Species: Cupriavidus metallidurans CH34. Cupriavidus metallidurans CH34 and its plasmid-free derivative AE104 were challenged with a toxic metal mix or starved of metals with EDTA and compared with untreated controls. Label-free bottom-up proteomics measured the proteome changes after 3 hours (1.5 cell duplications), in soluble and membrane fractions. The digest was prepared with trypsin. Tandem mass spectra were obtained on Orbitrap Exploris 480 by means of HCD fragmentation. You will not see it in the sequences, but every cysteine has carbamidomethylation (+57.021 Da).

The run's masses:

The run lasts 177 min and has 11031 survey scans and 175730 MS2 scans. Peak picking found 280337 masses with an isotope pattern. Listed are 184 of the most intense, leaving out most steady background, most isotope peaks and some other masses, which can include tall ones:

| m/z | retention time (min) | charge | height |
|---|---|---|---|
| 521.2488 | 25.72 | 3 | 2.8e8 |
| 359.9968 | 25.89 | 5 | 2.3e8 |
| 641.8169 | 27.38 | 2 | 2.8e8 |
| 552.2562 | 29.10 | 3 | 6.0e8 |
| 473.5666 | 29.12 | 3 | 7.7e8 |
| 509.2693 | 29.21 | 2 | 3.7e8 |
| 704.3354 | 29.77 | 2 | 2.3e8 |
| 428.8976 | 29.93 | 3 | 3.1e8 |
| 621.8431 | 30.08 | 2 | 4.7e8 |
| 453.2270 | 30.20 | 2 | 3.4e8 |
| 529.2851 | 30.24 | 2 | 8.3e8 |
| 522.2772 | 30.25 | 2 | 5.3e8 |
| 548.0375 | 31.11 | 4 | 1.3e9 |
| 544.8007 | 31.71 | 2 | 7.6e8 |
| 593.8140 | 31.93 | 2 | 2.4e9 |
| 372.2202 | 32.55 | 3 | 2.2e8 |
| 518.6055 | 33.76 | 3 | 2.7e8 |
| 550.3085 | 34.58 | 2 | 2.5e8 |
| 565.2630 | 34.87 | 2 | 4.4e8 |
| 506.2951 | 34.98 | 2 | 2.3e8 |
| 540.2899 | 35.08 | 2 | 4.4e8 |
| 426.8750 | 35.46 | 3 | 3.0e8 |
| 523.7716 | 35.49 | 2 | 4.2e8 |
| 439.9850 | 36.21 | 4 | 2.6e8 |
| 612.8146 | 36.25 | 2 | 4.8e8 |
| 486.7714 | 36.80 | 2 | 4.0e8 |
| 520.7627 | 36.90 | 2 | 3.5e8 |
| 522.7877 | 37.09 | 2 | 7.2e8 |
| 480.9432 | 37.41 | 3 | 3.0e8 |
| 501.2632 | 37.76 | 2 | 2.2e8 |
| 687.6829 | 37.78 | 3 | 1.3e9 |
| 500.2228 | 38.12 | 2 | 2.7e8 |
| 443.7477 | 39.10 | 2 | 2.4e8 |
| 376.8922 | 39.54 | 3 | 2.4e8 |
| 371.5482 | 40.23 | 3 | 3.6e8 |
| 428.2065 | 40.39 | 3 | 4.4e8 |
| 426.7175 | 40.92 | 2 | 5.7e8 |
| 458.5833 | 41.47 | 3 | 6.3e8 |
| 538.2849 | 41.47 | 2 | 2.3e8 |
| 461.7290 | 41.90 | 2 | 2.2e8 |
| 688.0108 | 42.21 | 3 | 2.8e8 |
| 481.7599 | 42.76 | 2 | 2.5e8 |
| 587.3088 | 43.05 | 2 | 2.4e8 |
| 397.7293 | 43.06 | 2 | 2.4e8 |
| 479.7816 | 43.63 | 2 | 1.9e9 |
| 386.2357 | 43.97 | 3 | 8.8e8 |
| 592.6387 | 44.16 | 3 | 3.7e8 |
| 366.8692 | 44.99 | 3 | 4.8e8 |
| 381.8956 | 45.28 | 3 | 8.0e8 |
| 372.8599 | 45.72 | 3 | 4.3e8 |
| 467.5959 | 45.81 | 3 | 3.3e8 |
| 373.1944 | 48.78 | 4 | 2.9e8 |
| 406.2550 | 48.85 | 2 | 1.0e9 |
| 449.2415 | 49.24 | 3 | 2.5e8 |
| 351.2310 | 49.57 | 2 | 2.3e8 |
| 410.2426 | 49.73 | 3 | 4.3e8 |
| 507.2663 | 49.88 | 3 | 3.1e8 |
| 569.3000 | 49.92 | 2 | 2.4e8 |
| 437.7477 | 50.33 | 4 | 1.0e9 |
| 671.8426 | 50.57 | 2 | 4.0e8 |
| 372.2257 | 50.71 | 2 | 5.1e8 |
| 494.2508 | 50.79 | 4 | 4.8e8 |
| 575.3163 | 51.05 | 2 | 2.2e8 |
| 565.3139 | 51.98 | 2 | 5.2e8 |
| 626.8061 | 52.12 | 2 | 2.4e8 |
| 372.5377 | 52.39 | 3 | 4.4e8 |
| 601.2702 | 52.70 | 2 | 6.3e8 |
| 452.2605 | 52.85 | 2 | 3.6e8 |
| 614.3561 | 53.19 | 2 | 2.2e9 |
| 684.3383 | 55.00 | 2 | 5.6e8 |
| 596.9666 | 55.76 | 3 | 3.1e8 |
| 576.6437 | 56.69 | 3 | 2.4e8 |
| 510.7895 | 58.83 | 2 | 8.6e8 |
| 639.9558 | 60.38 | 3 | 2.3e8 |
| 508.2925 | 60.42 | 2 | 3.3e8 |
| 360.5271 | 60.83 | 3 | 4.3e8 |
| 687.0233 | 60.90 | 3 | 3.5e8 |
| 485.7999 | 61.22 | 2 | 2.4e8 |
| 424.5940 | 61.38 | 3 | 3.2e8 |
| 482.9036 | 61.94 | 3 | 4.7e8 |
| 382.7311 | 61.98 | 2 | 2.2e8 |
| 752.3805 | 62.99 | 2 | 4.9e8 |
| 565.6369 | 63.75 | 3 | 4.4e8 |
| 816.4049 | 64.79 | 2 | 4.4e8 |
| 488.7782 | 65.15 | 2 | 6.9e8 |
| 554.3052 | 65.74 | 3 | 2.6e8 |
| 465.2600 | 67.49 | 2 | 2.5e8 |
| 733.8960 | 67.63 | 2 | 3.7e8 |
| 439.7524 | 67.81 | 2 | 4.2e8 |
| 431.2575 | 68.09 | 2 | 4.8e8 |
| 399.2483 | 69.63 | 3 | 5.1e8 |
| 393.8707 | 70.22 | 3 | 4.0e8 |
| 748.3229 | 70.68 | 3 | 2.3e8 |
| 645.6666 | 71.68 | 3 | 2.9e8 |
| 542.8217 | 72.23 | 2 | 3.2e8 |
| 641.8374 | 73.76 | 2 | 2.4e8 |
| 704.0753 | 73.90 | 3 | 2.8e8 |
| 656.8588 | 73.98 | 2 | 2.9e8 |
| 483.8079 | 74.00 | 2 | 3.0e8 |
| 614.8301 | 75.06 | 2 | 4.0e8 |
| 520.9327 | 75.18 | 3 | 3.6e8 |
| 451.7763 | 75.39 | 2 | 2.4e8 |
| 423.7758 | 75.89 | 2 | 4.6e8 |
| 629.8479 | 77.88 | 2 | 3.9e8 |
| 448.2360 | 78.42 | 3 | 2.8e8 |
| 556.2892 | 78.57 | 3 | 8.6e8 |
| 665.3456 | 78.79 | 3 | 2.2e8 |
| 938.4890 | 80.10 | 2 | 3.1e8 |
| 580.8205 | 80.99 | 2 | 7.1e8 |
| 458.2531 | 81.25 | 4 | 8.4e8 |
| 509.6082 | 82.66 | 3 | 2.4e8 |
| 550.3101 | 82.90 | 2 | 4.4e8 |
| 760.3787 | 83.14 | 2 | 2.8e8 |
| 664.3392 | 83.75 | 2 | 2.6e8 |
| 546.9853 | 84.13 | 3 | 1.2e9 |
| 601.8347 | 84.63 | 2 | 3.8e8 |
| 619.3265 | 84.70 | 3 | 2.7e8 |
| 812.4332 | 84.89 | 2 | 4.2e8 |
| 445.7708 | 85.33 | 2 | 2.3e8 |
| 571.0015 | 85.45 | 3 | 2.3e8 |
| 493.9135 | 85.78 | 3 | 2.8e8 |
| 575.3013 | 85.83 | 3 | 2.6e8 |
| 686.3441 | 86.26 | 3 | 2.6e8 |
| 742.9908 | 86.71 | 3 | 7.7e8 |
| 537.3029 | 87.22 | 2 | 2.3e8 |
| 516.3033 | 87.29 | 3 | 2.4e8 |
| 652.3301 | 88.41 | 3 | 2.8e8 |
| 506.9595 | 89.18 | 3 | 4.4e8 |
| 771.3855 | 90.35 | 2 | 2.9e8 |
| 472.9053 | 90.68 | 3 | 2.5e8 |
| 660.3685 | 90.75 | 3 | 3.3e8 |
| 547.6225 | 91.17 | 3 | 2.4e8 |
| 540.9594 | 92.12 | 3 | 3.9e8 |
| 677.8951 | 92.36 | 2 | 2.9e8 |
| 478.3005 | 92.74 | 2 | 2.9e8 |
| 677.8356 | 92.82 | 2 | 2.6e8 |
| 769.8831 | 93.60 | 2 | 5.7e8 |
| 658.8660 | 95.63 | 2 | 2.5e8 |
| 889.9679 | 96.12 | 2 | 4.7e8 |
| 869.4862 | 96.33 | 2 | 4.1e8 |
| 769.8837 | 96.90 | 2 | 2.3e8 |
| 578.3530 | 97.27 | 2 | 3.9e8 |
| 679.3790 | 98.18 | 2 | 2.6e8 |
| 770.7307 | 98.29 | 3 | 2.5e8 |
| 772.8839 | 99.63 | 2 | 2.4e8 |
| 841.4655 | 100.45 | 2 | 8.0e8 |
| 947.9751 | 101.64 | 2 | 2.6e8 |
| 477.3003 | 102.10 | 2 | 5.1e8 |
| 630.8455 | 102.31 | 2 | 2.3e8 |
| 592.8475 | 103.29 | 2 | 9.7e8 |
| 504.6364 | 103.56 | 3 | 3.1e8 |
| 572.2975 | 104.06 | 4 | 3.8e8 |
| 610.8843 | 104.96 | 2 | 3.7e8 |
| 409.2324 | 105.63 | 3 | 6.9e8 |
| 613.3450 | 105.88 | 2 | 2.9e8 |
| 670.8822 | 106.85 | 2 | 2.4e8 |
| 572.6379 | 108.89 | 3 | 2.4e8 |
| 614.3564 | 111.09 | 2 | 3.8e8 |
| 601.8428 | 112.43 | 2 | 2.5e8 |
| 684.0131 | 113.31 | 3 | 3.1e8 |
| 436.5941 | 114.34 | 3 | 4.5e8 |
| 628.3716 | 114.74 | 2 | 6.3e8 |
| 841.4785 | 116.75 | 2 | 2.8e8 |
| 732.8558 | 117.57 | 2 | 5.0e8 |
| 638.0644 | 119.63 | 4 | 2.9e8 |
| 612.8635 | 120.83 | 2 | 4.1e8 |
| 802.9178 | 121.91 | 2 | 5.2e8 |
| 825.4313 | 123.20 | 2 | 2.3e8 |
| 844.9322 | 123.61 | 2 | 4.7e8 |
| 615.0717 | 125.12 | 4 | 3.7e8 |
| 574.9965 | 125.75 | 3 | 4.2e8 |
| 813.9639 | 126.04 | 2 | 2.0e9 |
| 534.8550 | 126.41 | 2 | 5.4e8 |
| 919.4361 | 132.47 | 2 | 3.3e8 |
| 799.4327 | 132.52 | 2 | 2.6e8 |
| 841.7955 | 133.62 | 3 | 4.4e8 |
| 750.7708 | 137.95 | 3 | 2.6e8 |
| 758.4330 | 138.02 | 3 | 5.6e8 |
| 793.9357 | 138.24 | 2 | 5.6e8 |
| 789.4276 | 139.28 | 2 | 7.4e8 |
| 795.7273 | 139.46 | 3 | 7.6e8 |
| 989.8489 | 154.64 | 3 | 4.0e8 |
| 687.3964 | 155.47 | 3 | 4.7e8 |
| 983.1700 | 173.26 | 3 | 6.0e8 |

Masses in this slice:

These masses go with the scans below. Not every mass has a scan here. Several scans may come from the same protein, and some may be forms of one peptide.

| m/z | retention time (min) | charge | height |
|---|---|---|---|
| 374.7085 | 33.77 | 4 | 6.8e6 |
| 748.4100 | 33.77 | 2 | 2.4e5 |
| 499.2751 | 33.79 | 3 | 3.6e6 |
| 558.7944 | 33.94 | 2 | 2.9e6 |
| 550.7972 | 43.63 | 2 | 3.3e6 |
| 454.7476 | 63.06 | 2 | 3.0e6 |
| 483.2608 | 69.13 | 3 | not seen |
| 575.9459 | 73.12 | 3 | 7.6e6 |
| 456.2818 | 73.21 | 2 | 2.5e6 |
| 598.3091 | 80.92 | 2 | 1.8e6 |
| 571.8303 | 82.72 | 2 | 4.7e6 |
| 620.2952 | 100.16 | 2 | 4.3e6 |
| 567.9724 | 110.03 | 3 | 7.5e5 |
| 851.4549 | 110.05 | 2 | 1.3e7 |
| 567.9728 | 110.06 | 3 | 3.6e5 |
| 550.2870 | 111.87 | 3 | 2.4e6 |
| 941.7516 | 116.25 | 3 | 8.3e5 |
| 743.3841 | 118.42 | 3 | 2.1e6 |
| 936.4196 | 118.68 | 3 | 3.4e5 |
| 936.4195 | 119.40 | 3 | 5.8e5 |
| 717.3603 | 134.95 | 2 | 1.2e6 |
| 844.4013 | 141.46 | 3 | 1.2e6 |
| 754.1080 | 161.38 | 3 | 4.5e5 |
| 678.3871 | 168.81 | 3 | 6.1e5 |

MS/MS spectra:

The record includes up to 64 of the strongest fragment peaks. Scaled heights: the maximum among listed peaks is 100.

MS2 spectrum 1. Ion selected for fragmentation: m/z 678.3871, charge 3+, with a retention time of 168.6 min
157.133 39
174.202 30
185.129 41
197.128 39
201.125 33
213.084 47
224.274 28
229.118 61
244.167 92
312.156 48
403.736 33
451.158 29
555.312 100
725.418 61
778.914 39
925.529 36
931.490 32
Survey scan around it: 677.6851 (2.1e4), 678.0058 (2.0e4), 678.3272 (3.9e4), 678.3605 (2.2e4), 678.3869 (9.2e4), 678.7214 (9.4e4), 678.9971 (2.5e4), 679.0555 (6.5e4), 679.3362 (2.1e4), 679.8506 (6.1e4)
Putative peptide: VEVNWLIALAQAGLPDVPK, probability 0.90
Protein: Adenylosuccinate lyase (purB, Q1LJ47)
Assigned peaks: [(555.312, "y5+"), (244.167, "y2+"), (725.418, "y7+"), (229.118, "b2+"), (312.156, "internal PDV"), (185.129, "internal IA"), (157.133, "internal IA-CO"), (197.128, "internal VP"), (201.125, "a2+")]

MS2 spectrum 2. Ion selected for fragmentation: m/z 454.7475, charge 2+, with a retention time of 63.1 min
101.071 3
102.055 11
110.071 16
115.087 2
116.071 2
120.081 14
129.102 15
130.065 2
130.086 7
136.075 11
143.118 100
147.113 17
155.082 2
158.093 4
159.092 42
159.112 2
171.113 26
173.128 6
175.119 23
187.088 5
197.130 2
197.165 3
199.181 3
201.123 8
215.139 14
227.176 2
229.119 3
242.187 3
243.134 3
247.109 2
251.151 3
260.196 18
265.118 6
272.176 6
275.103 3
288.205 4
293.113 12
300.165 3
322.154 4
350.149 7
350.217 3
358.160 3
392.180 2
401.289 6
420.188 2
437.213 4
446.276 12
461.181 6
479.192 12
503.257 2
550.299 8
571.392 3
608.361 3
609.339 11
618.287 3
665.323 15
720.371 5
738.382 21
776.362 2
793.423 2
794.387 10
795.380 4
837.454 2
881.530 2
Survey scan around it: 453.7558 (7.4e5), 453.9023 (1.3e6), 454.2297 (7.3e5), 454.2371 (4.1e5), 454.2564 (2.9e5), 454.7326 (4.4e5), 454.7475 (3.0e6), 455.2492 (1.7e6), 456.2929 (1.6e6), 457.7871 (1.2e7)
Putative peptide: AVEYWLK, probability 0.99
Protein: Adenylosuccinate lyase (purB, Q1LJ47)
Assigned peaks: [(143.118, "a2+"), (159.092, "Imm-W"), (171.113, "b2+"), (738.382, "y5+"), (260.196, "y2+"), (147.113, "y1+"), (129.102, "y1-H2O+"), (446.276, "y3+"), (293.113, "internal EY"), (479.192, "internal EYW"), (102.055, "Imm-E"), (136.075, "Imm-Y"), (609.339, "y4+"), (201.123, "internal VE-CO"), (350.149, "internal YW"), (130.086, "y1-NH3+"), (461.181, "internal EYW-H2O"), (265.118, "internal EY-CO"), (720.371, "y5-H2O+"), (322.154, "internal YW-CO"), (229.119, "internal VE"), (242.187, "y2-H2O+"), (275.103, "internal EY-H2O"), (392.180, "internal VEY"), (837.454, "y6+")]

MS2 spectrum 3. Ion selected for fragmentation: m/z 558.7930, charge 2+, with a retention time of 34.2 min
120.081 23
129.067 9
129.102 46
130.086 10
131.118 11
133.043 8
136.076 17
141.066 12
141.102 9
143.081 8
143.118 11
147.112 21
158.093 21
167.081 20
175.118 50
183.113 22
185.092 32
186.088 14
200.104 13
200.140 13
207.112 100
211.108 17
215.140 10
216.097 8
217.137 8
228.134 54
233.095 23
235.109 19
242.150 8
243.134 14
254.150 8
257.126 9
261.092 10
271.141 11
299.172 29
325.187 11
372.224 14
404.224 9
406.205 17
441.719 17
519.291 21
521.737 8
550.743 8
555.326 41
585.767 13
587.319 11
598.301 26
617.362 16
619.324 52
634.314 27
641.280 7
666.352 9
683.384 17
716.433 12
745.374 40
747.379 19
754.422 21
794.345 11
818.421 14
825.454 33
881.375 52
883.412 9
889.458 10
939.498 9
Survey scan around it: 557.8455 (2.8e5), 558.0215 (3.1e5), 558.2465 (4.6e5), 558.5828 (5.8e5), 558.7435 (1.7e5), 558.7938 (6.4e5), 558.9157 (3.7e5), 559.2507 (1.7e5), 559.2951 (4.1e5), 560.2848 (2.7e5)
Putative peptide: LNAAQPM[+15.9949]LSR, probability 0.98
Protein: Adenylosuccinate lyase (purB, Q1LJ47)
Assigned peaks: [(228.134, "b2+"), (619.324, "y5+"), (175.118, "y1+"), (555.326, "y5-CH4SO+"), (825.454, "y8-CH4SO+"), (299.172, "b3+"), (158.093, "y1-NH3+"), (754.422, "y7-CH4SO+"), (747.379, "y6+"), (211.108, "b2-NH3+"), (683.384, "y6-CH4SO+"), (818.421, "y7+"), (200.140, "a2+"), (271.141, "internal AAQ"), (889.458, "y8+"), (939.498, "y9-CH4SO+"), (257.126, "internal NAA")]
Likely co-fragmented peptide: SFSCDLSGSR/2 at m/z 558.24, with b2+ 235.109, y4+ 406.205, y5+ 519.291, y6+ 634.314, y7+ 794.345, y8+ 881.375

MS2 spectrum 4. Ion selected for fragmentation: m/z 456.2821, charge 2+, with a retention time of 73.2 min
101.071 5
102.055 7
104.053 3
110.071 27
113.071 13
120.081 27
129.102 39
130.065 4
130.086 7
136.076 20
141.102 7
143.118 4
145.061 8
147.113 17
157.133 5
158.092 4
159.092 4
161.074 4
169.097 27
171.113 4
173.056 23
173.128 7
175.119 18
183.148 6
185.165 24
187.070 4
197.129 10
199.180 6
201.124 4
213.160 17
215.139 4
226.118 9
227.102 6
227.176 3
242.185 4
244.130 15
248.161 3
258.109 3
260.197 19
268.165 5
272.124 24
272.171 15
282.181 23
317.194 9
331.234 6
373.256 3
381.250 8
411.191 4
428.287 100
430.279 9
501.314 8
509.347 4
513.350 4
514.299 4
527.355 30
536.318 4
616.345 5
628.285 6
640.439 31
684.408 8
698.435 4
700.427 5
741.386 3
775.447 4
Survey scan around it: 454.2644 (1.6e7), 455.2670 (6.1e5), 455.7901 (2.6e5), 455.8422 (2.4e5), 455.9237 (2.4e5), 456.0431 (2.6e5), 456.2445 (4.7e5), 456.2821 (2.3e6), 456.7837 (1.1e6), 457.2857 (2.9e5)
Putative peptide: DGVIVPALK, probability 0.99
Protein: Adenylosuccinate lyase (purB, Q1LJ47)
Assigned peaks: [(428.287, "y4+"), (129.102, "y1-H2O+"), (640.439, "y6+"), (527.355, "y5+"), (272.124, "b3+"), (282.181, "internal PAL"), (173.056, "b2+"), (260.197, "y2+"), (147.113, "y1+"), (244.130, "a3+"), (145.061, "a2+"), (381.250, "internal IVPA"), (130.086, "y1-NH3+"), (331.234, "y3+"), (268.165, "internal VPA"), (242.185, "y2-H2O+")]

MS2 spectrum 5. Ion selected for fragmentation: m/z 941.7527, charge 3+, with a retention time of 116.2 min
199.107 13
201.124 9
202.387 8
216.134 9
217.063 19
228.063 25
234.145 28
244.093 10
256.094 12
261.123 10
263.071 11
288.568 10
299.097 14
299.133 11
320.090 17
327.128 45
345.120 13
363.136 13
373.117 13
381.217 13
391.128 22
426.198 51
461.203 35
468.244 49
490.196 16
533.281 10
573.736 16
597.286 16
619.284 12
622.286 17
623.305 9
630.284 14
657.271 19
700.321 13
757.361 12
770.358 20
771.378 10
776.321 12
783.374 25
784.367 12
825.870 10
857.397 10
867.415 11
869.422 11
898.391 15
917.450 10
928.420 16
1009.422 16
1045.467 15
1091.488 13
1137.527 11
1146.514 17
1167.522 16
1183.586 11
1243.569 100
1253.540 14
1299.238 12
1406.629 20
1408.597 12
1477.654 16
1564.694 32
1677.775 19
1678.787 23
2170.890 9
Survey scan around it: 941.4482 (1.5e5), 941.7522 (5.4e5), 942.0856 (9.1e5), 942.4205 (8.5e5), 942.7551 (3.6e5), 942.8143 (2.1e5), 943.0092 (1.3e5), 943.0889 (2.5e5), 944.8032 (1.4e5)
Putative peptide: M[+15.9949]N[+0.9840]GAVGNYNAHLSAYPTFDWESFSK, probability 0.99
Protein: Adenylosuccinate lyase (purB, Q1LJ47)
Assigned peaks: [(1243.569, "y10+"), (426.198, "b5-CH4SO+"), (468.244, "y4+"), (327.128, "b4-CH4SO+"), (461.203, "internal PTFD"), (1564.694, "y13+"), (234.145, "y2+"), (783.374, "y6+"), (1678.787, "y14+ iso1"), (391.128, "b4+"), (1406.629, "y11+"), (1677.775, "y14+"), (622.286, "y10++"), (1146.514, "y9+"), (320.090, "b3+"), (573.736, "b11++"), (490.196, "b5+"), (597.286, "y5+"), (1167.522, "y20++"), (1009.422, "b10+"), (1477.654, "y12+"), (1045.467, "y8+"), (898.391, "y7+"), (630.284, "b12++"), (199.107, "internal PT"), (373.117, "b4-H2O+"), (381.217, "y3+"), (363.136, "a4+"), (256.094, "b3-CH4SO+"), (776.321, "internal PTFDWE"), (263.071, "b2+"), (244.093, "internal N[+0.9840]GA"), (261.123, "internal YP"), (201.124, "internal LS"), (216.134, "y2-H2O+")]

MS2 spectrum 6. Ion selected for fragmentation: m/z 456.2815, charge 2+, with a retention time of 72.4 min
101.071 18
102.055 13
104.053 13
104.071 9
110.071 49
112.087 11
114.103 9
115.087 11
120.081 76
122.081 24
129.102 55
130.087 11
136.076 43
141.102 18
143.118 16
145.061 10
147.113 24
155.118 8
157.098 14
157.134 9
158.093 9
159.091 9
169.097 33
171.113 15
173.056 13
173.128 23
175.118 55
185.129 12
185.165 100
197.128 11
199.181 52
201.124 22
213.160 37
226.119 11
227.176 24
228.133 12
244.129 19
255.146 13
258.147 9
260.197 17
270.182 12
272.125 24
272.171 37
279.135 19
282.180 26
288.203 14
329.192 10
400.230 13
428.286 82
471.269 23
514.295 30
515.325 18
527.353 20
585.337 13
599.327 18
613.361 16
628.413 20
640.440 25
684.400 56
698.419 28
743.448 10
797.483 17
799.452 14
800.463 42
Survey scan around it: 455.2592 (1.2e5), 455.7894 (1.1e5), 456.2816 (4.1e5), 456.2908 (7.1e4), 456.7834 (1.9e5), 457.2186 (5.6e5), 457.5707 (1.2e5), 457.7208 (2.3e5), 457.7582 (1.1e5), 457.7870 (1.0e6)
Same precursor as scan 4. Shared peaks include that scan's b2+, b3+, y1+, y2+, y4+, y5+ and y6+.
Putative peptide: DGVIVPALK, probability 0.99
Protein: Adenylosuccinate lyase (purB, Q1LJ47)
Assigned peaks: [(428.286, "y4+"), (129.102, "y1-H2O+"), (640.440, "y6+"), (272.125, "b3+"), (147.113, "y1+"), (527.353, "y5+"), (244.129, "a3+"), (260.197, "y2+"), (173.056, "b2+"), (130.087, "y1-NH3+"), (145.061, "a2+")]

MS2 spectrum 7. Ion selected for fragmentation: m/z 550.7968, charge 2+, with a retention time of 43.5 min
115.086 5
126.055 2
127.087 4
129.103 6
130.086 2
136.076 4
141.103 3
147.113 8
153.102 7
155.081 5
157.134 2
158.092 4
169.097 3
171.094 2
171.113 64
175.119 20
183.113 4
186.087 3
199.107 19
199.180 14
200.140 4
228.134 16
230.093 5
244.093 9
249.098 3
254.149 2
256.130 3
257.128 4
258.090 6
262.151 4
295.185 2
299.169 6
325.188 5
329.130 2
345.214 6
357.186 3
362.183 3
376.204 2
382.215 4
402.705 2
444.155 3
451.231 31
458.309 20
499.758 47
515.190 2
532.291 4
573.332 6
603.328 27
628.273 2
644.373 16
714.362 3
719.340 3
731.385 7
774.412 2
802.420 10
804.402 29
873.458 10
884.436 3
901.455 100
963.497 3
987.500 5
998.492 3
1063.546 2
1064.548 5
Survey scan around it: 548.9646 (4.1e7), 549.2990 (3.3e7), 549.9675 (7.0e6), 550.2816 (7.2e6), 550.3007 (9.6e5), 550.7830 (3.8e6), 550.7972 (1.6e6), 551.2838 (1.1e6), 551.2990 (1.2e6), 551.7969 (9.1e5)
Compared with scan 3, the neutral mass is about 15.99 Da lighter. The peaks in common include that scan's b2+, b3+ and y1+. Shifted by that mass: that scan's y5+ to 603.328, y6+ to 731.385, y7+ to 802.420, y8+ to 873.458.
Putative peptide: LNAAQPMLSR, probability 0.99
Protein: Adenylosuccinate lyase (purB, Q1LJ47)
Assigned peaks: [(603.328, "y5+"), (175.119, "y1+"), (228.134, "b2+"), (802.420, "y7+"), (873.458, "y8+"), (731.385, "y6+"), (299.169, "b3+"), (987.500, "y9+"), (158.092, "y1-NH3+"), (200.140, "a2+"), (262.151, "y2+"), (357.186, "y6-H2O++"), (714.362, "y6-NH3+")]
Likely co-fragmented peptide: TPPCADALVR/2 at m/z 550.28, with b2+ 199.107, y4+ 458.309, y5+ 573.332, y6+ 644.373, y7+ 804.402, y8+ 901.455

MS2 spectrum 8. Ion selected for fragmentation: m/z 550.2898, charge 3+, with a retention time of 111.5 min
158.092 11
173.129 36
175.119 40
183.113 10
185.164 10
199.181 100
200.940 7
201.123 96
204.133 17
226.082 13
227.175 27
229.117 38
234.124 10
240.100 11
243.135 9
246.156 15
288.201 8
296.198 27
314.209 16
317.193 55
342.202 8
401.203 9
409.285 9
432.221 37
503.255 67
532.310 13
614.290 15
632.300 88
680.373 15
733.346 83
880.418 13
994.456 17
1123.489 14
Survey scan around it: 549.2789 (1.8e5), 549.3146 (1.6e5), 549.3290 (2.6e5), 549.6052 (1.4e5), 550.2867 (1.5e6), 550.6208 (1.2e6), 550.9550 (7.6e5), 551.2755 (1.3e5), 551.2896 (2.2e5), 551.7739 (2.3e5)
Putative peptide: LLSLVENFTEADAAR, probability 0.99
Protein: Adenylosuccinate lyase (purB, Q1LJ47)
Assigned peaks: [(199.181, "a2+"), (201.123, "internal LS"), (632.300, "y6+"), (733.346, "y7+"), (503.255, "y5+"), (317.193, "y3+"), (175.119, "y1+"), (229.117, "internal VE"), (432.221, "y4+"), (173.129, "internal LS-CO"), (227.175, "b2+"), (296.198, "b3-H2O+"), (994.456, "y9+"), (314.209, "b3+"), (614.290, "y6-H2O+"), (246.156, "y2+"), (1123.489, "y10+"), (880.418, "y8+"), (158.092, "y1-NH3+"), (183.113, "internal LS-H2O"), (409.285, "b4-H2O+"), (342.202, "internal LVE")]

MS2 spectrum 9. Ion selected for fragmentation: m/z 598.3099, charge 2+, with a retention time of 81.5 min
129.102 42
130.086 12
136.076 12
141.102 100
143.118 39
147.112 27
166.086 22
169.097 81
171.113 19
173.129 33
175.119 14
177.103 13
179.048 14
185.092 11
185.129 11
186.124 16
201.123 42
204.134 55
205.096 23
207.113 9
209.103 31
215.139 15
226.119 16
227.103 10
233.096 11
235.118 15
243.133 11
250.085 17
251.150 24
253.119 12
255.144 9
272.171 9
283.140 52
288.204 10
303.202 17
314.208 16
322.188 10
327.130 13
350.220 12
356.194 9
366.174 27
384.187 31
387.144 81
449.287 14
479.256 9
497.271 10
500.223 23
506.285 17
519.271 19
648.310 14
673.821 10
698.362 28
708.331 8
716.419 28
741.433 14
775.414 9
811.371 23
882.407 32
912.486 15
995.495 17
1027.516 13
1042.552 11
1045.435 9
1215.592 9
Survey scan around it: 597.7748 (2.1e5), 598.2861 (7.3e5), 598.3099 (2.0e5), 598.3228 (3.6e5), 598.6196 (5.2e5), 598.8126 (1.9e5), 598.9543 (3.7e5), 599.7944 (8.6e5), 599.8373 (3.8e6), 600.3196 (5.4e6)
Putative peptide: SLLAYEACLR, probability 0.99
Protein: Adenylosuccinate lyase (purB, Q1LJ47)
Assigned peaks: [(201.123, "b2+"), (173.129, "a2+"), (882.407, "y7+"), (811.371, "y6+"), (519.271, "y4+"), (995.495, "y8+"), (314.208, "b3+"), (648.310, "y5+"), (175.119, "y1+"), (136.076, "Imm-Y"), (288.204, "y2+")]

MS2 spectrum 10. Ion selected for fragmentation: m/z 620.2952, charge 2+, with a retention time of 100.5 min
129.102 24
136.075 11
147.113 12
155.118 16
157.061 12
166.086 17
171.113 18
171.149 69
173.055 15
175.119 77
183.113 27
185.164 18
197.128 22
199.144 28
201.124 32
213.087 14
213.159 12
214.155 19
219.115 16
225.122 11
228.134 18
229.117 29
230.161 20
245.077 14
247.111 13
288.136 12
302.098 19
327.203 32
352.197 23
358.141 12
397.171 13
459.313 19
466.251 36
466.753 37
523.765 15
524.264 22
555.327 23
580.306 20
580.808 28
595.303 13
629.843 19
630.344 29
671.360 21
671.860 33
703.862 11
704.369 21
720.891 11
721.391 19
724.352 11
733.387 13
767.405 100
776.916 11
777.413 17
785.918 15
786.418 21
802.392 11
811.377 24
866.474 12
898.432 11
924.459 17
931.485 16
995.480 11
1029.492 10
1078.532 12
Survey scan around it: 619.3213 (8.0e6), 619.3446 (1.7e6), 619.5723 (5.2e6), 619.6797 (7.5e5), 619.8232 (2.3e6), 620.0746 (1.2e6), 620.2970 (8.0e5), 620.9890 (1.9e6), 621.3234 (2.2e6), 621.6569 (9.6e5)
Putative peptide: EWLSEAAFMR, probability 0.90
Protein: Adenylosuccinate lyase (purB, Q1LJ47)
Assigned peaks: [(175.119, "y1+"), (811.377, "y7+"), (524.264, "y4+"), (924.459, "y8+"), (595.303, "y5+"), (288.136, "a2+"), (724.352, "y6+")]

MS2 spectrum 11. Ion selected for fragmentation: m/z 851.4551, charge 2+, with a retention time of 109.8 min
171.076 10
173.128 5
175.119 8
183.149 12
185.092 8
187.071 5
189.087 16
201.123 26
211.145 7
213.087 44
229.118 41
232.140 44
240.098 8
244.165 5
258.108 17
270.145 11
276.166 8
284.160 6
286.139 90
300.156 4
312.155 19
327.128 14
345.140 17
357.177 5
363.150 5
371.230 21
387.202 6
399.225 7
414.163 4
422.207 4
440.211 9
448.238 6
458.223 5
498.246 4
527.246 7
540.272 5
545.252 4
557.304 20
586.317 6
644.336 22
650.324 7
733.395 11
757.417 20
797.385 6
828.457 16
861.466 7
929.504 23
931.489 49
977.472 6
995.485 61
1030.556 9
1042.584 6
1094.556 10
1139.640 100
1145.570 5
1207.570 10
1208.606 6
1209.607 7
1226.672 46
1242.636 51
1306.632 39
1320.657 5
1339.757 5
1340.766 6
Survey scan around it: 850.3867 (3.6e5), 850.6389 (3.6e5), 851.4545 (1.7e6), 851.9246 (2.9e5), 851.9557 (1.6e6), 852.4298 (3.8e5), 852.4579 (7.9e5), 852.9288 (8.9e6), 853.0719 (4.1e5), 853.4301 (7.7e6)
Putative peptide: STSSLSPLTALSPIDGR, probability 0.99
Protein: Adenylosuccinate lyase (purB, Q1LJ47)
Assigned peaks: [(1139.640, "y11+"), (286.139, "internal IDG"), (1226.672, "y12+"), (232.140, "y2+"), (229.118, "internal ID"), (201.123, "internal SL"), (929.504, "y9+"), (644.336, "y6+"), (557.304, "y5+"), (757.417, "y7+"), (345.140, "b4-H2O+"), (258.108, "b3-H2O+"), (828.457, "y8+"), (189.087, "b2+"), (183.149, "internal PL-CO"), (171.076, "b2-H2O+"), (175.119, "y1+"), (185.092, "internal SP"), (211.145, "internal PL"), (399.225, "internal SPLT"), (1042.584, "y10+"), (1340.766, "y13+ iso1"), (363.150, "b4+"), (458.223, "b5-H2O+"), (1339.757, "y13+"), (540.272, "y5-NH3+"), (173.128, "internal SL-CO"), (545.252, "b6-H2O+")]

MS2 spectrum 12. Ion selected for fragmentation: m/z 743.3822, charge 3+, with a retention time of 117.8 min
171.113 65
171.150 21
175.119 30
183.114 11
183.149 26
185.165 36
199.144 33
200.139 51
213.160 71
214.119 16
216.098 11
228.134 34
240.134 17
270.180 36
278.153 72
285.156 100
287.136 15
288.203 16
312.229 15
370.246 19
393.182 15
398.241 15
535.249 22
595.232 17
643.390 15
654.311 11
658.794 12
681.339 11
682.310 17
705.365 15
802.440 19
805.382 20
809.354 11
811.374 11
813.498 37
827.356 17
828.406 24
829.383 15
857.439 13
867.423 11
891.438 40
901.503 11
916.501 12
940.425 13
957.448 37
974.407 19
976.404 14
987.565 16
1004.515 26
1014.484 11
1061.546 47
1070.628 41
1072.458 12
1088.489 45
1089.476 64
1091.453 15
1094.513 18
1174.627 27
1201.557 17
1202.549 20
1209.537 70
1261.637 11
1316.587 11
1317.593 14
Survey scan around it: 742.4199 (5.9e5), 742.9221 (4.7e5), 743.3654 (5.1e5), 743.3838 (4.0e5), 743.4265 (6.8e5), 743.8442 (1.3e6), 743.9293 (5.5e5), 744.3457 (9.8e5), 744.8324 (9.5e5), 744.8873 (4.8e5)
Putative peptide: VNPIDFENSEGNVGLANAVLR, probability 0.90
Protein: Adenylosuccinate lyase (purB, Q1LJ47)
Assigned peaks: [(813.498, "y8+"), (175.119, "y1+"), (1202.549, "b11+"), (370.246, "y3-NH3+"), (288.203, "y2+"), (214.119, "b2+"), (643.390, "y6+"), (1317.593, "b12+ iso1"), (1316.587, "b12+")]

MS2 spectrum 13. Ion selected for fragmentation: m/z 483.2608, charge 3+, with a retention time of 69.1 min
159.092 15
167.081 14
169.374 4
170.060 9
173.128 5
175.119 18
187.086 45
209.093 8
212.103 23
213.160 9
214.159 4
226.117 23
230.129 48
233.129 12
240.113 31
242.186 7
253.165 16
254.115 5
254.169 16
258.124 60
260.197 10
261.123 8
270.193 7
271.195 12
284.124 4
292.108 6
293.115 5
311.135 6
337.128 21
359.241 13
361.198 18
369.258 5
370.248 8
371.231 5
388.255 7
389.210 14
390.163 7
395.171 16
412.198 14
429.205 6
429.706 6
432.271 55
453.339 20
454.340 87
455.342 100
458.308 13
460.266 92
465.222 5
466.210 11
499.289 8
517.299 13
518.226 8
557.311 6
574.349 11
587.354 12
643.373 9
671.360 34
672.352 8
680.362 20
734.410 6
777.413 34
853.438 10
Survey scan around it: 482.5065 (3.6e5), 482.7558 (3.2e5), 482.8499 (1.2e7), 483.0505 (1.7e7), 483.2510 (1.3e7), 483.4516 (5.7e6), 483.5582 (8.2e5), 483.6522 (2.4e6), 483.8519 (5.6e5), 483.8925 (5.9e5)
Putative peptide: RFGVPNPYEQLK, probability 0.99
Protein: Adenylosuccinate lyase (purB, Q1LJ47)
Assigned peaks: [(460.266, "b4+"), (432.271, "a4+"), (671.360, "b6+"), (777.413, "y6+"), (680.362, "y5+"), (361.198, "b3+"), (389.210, "y6++"), (517.299, "y4+"), (260.197, "y2+"), (518.226, "internal PYEQ"), (499.289, "y4-H2O+"), (242.186, "y2-H2O+"), (390.163, "internal PYE"), (388.255, "y3+"), (371.231, "y3-NH3+")]

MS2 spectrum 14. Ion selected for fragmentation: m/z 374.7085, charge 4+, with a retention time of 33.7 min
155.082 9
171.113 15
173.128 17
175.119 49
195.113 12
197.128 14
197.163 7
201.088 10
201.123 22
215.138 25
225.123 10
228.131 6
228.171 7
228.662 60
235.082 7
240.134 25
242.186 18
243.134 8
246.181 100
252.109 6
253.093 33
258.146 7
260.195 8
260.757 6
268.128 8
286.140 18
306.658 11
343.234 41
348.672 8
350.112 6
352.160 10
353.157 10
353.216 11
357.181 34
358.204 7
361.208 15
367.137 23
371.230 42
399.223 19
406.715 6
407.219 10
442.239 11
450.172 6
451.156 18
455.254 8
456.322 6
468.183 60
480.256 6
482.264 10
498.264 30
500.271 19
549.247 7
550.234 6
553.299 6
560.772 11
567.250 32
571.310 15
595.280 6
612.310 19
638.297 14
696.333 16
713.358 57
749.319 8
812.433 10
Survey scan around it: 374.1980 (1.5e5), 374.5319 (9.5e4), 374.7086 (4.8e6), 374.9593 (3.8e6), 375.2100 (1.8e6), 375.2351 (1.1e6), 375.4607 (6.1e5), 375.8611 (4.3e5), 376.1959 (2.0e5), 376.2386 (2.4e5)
Putative peptide: IKEIEAVTNHDVK, probability 0.99
Protein: Adenylosuccinate lyase (purB, Q1LJ47)
Assigned peaks: [(246.181, "y2+"), (468.183, "internal TNHD"), (713.358, "y6+"), (371.230, "b3+"), (343.234, "a3+"), (357.181, "y6++"), (498.264, "y4+"), (367.137, "internal NHD"), (612.310, "y5+"), (500.271, "internal KEIE"), (242.186, "b2+"), (696.333, "y6-NH3+"), (361.208, "y3+"), (306.658, "y5++"), (442.239, "y8++"), (353.216, "b3-H2O+"), (353.157, "internal TNH"), (352.160, "internal HDV"), (812.433, "y7+"), (348.672, "y6-NH3++"), (228.171, "y2-H2O+"), (595.280, "y5-NH3+"), (480.256, "y4-H2O+"), (406.715, "y7++")]

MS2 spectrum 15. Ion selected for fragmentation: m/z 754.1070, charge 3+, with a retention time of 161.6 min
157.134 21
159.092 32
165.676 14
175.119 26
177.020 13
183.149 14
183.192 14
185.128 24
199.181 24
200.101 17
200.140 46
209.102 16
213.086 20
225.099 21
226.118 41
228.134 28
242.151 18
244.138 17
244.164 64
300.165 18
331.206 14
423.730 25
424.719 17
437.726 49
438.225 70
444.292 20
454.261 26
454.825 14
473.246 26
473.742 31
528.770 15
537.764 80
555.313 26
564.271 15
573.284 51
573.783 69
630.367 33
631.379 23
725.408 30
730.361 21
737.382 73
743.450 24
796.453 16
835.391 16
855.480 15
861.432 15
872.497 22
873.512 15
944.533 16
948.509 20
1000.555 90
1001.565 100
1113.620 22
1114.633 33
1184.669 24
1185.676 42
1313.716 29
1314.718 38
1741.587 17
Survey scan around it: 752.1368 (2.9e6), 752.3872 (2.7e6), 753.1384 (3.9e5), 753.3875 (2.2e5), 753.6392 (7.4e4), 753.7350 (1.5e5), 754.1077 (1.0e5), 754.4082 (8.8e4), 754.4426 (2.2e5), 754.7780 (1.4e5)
Compared with scan 1, the neutral mass is about 227.16 Da heavier. The peaks in common include scan 1's y2+, y5+ and y7+.
Putative peptide: VKVEVNWLIALAQAGLPDVPK, probability 0.65
Protein: Adenylosuccinate lyase (purB, Q1LJ47), if the peptide is right
Assigned peaks: [(1000.555, "b19-NH3++"), (244.164, "y2+"), (159.092, "Imm-W"), (725.408, "y7+"), (555.313, "y5+"), (796.453, "y8+"), (855.480, "b7+")]

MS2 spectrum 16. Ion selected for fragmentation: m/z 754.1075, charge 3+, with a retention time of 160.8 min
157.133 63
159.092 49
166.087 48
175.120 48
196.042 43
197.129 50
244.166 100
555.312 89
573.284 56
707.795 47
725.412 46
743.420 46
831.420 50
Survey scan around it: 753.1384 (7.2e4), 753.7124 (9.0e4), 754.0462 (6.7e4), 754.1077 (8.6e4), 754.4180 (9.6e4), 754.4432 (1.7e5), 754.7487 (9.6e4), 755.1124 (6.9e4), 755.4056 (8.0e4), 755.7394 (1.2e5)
Relative to scan 1, this peptide measures about 227.16 Da heavier. Shared peaks include that scan's y2+, y5+ and y7+.
Putative peptide: VKVEVNWLIALAQAGLPDVPK, probability 0.50
Protein: Adenylosuccinate lyase (purB, Q1LJ47), if the peptide is right
Assigned peaks: [(244.166, "y2+"), (555.312, "y5+"), (159.092, "Imm-W"), (725.412, "y7+")]

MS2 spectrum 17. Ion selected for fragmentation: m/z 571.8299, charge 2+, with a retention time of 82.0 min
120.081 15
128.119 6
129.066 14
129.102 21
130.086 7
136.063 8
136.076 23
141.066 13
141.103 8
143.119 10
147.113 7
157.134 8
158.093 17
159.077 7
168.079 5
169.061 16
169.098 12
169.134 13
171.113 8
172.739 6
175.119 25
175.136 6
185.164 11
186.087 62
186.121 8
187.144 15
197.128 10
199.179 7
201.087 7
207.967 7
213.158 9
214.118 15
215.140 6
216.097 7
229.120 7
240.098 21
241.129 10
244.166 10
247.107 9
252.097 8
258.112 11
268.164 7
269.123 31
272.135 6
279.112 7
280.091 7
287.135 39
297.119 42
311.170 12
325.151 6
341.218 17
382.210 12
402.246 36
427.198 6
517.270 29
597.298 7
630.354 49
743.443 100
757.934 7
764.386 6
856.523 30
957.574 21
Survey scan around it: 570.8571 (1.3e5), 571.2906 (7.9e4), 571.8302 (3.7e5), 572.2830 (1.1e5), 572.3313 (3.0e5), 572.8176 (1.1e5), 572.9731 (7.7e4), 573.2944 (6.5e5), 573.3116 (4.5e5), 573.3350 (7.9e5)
Putative peptide: ANTILLDLNR, probability 0.99
Protein: Adenylosuccinate lyase (purB, Q1LJ47)
Assigned peaks: [(743.443, "y6+"), (186.087, "b2+"), (630.354, "y5+"), (287.135, "b3+"), (402.246, "y3+"), (269.123, "b3-H2O+"), (856.523, "y7+"), (517.270, "y4+"), (175.119, "y1+"), (957.574, "y8+"), (158.093, "a2+"), (169.061, "b2-NH3+"), (187.144, "internal TI-CO"), (382.210, "b4-H2O+"), (197.128, "internal TI-H2O"), (229.120, "internal LD"), (216.097, "internal NT"), (215.140, "internal TI"), (272.135, "y2-NH3+"), (168.079, "b2-H2O+")]

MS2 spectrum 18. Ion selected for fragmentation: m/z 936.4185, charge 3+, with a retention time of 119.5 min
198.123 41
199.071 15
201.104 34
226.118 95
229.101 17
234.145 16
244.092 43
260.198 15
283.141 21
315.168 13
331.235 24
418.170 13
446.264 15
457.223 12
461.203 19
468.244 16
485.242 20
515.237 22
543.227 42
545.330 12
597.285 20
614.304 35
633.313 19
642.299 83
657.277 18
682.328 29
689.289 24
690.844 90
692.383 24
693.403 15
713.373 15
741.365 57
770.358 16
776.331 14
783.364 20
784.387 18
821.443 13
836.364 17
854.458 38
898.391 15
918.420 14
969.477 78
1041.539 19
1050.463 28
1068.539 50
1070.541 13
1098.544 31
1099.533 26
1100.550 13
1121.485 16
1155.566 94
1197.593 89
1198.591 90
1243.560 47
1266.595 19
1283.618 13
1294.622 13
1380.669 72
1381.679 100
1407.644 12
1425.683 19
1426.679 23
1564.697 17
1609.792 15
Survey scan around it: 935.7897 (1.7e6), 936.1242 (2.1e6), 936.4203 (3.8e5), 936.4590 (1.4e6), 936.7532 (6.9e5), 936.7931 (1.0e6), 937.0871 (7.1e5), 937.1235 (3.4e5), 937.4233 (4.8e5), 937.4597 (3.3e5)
Against scan 5, this peptide measures about 16.00 Da lighter. Recurring here: that scan's y2+, y4+, y5+, y6+ and y7+.
Putative peptide: MN[+0.9840]GAVGNYNAHLSAYPTFDWESFSK, probability 0.75
Protein: Adenylosuccinate lyase (purB, Q1LJ47), if the peptide is right
Assigned peaks: [(1243.560, "b12+"), (597.285, "y5+"), (783.364, "y6+"), (657.277, "b13-NH3++"), (1564.697, "b15+"), (468.244, "y4+"), (234.145, "y2+"), (898.391, "y7+")]

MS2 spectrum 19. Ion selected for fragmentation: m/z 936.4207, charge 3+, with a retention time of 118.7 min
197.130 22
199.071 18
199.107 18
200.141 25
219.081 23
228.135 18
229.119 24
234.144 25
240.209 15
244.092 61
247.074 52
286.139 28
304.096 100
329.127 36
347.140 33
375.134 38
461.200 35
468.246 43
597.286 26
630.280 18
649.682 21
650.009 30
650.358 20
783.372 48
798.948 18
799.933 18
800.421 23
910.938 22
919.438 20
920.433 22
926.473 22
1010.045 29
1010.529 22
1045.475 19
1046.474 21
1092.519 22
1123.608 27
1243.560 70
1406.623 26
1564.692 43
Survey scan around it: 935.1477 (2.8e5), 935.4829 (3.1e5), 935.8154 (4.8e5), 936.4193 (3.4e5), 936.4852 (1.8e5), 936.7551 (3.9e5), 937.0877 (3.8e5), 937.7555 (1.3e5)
Against scan 5, this peptide measures about 16.00 Da lighter. The peaks in common include that scan's y2+, y4+, y5+, y6+, y8+ and y11+. Moved by the same mass: scan 5's b2+ to 247.074, b3+ to 304.096, b4+ to 375.134.
Putative peptide: MN[+0.9840]GAVGNYNAHLSAYPTFDWESFSK, probability 0.85
Protein: Adenylosuccinate lyase (purB, Q1LJ47)
Assigned peaks: [(304.096, "b3+"), (1243.560, "b12+"), (244.092, "internal N[+0.9840]GA"), (247.074, "b2+"), (783.372, "y6+"), (1564.692, "b15+"), (468.246, "y4+"), (375.134, "b4+"), (347.140, "a4+"), (1406.623, "y11+"), (597.286, "y5+"), (234.144, "y2+"), (219.081, "a2+"), (1046.474, "y8+ iso1"), (1045.475, "y8+"), (228.135, "internal GAV"), (199.107, "internal PT")]

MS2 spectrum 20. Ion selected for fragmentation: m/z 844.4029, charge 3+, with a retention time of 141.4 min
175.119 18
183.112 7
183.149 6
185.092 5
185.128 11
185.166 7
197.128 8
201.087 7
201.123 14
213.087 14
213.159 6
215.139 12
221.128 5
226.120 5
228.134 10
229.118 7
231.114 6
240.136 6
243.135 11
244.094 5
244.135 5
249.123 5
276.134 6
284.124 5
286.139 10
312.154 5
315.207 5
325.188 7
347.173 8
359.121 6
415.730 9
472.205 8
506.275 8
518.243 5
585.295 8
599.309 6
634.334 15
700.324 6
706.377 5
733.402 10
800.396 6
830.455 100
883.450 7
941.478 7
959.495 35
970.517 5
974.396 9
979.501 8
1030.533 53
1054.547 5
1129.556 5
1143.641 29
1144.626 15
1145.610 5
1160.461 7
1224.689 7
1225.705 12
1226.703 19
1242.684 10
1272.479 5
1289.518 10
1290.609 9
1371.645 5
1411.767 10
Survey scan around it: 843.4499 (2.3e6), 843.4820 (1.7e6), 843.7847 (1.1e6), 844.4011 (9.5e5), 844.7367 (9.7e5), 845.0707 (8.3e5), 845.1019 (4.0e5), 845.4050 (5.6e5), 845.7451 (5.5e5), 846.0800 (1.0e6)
Putative peptide: LNEDLDNCWEVLAEPVQTVMR, probability 0.99
Protein: Adenylosuccinate lyase (purB, Q1LJ47)
Assigned peaks: [(830.455, "y7+"), (1030.533, "y9+"), (959.495, "y8+"), (175.119, "y1+"), (634.334, "y5+"), (201.123, "internal TV"), (185.128, "internal LA"), (1289.518, "b10+"), (733.402, "y6+"), (228.134, "b2+"), (1242.684, "y11+"), (974.396, "b8+"), (415.730, "y7++"), (472.205, "b4+"), (585.295, "b5+"), (197.128, "internal PV"), (506.275, "y4+"), (229.118, "internal DL"), (325.188, "internal PVQ"), (1160.461, "b9+"), (1224.689, "y11-H2O+"), (183.112, "internal TV-H2O"), (941.478, "y8-H2O+"), (201.087, "internal AE"), (185.166, "internal VL-CO"), (213.159, "internal VL"), (700.324, "b6+"), (359.121, "internal NED"), (244.094, "internal NE"), (1272.479, "b10-NH3+")]

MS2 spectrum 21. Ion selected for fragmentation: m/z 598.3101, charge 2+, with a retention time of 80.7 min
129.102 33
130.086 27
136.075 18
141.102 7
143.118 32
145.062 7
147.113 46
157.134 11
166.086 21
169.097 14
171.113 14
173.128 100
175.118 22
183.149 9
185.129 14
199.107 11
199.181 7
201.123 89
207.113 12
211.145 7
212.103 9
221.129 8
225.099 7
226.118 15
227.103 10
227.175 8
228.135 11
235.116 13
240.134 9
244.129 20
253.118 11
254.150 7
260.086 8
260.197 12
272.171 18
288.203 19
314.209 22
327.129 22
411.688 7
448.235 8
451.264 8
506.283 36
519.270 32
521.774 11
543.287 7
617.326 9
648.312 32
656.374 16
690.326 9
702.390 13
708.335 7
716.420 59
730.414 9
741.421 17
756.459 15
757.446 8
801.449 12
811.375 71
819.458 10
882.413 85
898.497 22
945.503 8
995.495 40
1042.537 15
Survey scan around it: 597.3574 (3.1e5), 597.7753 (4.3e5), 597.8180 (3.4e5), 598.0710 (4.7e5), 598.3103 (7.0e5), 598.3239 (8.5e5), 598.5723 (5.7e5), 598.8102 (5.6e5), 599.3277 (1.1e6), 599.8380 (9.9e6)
The same precursor as scan 9. Shared peaks include that scan's b3+, y1+, y2+, y4+, y5+, y6+, y7+ and y8+.
Putative peptide: SLLAYEACLR, probability 0.99
Protein: Adenylosuccinate lyase (purB, Q1LJ47)
Assigned peaks: [(173.128, "a2+"), (201.123, "b2+"), (882.413, "y7+"), (811.375, "y6+"), (995.495, "y8+"), (648.312, "y5+"), (519.270, "y4+"), (175.118, "y1+"), (314.209, "b3+"), (288.203, "y2+"), (136.075, "Imm-Y"), (185.129, "internal LA"), (157.134, "internal LA-CO"), (227.175, "internal LL"), (448.235, "y3+"), (199.181, "internal LL-CO")]

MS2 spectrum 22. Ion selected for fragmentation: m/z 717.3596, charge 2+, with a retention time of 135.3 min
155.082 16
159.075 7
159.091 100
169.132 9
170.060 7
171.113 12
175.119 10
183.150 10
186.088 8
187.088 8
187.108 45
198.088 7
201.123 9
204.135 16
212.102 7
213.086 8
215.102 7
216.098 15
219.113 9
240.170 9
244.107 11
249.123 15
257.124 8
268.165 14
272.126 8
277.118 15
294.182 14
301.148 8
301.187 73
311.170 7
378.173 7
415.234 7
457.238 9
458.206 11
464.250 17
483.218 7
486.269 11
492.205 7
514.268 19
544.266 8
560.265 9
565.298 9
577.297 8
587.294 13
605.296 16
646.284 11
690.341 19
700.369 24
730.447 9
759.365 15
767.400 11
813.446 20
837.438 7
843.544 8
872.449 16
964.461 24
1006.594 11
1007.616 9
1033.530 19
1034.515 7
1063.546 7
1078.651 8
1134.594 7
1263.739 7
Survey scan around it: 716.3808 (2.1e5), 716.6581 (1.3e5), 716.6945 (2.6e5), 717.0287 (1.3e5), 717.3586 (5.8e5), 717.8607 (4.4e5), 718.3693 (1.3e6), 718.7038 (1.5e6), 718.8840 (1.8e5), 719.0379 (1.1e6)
Putative peptide: DVWGYISVGYFK, probability 0.99
Protein: Adenylosuccinate lyase (purB, Q1LJ47)
Assigned peaks: [(159.091, "Imm-W"), (187.108, "a2+"), (700.369, "y6+"), (813.446, "y7+"), (514.268, "y4+"), (1033.530, "y9+"), (294.182, "y2+"), (458.206, "b4+"), (457.238, "y3+"), (215.102, "b2+")]

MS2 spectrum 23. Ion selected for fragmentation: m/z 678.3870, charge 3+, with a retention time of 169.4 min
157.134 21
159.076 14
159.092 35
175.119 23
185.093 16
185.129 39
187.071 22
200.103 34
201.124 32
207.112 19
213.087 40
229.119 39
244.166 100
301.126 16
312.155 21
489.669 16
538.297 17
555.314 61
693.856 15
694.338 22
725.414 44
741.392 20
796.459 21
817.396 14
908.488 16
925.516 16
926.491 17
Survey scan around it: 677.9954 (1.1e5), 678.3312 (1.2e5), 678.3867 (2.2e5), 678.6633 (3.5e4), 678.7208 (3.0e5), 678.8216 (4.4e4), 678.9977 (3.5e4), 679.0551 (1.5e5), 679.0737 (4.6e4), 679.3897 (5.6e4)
The same precursor as scan 1. The peaks in common include that scan's b2+, y2+, y5+ and y7+.
Putative peptide: VEVNWLIALAQAGLPDVPK, probability 0.90
Protein: Adenylosuccinate lyase (purB, Q1LJ47)
Assigned peaks: [(244.166, "y2+"), (555.314, "y5+"), (725.414, "y7+"), (213.087, "internal PD"), (185.129, "internal IA"), (229.119, "b2+"), (159.092, "Imm-W"), (200.103, "internal AQ"), (201.124, "a2+"), (796.459, "y8+"), (312.155, "internal PDV"), (157.134, "internal IA-CO"), (741.392, "b6+"), (185.093, "internal PD-CO"), (925.516, "b8+"), (908.488, "b8-NH3+")]

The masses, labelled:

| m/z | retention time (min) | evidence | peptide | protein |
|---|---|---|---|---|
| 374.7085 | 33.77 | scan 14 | IKEIEAVTNHDVK | purB |
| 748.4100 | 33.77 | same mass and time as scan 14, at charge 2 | IKEIEAVTNHDVK | purB |
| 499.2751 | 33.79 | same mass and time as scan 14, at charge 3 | IKEIEAVTNHDVK | purB |
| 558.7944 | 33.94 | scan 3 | LNAAQPM[+15.9949]LSR | purB |
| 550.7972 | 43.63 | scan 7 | LNAAQPMLSR | purB |
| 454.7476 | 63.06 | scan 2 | AVEYWLK | purB |
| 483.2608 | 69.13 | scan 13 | RFGVPNPYEQLK | purB |
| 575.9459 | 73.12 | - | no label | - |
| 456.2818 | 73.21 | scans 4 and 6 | DGVIVPALK | purB |
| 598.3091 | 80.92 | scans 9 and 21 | SLLAYEACLR | purB |
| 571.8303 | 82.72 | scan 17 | ANTILLDLNR | purB |
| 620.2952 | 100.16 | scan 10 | EWLSEAAFMR | purB |
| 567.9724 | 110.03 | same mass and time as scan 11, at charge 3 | STSSLSPLTALSPIDGR | purB |
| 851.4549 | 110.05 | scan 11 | STSSLSPLTALSPIDGR | purB |
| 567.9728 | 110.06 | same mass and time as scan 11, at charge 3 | STSSLSPLTALSPIDGR | purB |
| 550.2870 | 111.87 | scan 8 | LLSLVENFTEADAAR | purB |
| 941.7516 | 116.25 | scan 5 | M[+15.9949]N[+0.9840]GAVGNYNAHLSAYPTFDWESFSK | purB |
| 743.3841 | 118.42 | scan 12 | VNPIDFENSEGNVGLANAVLR | purB |
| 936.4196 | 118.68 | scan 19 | MN[+0.9840]GAVGNYNAHLSAYPTFDWESFSK | purB |
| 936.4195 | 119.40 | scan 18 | MN[+0.9840]GAVGNYNAHLSAYPTFDWESFSK (uncertain) | purB, if the peptide is right |
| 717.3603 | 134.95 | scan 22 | DVWGYISVGYFK | purB |
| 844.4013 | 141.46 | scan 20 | LNEDLDNCWEVLAEPVQTVMR | purB |
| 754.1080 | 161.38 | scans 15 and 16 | VKVEVNWLIALAQAGLPDVPK (uncertain) | purB, if the peptide is right |
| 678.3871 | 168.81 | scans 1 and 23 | VEVNWLIALAQAGLPDVPK | purB |

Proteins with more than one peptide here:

- Scans 1, 2, 3, 4, 5, 6, 7, 8, 9, 10, 11, 12, 13, 14, 17, 19, 20, 21, 22 and 23: 15 peptides of Adenylosuccinate lyase (purB, Q1LJ47). These scans cover residues 2-18, 28-37, 42-60, 69-103, 142-150, 162-171, 209-233, 267-288, 305-325, 356-365 and 377-409 of its 458 residues. Scans 15, 16 and 18 may belong here too.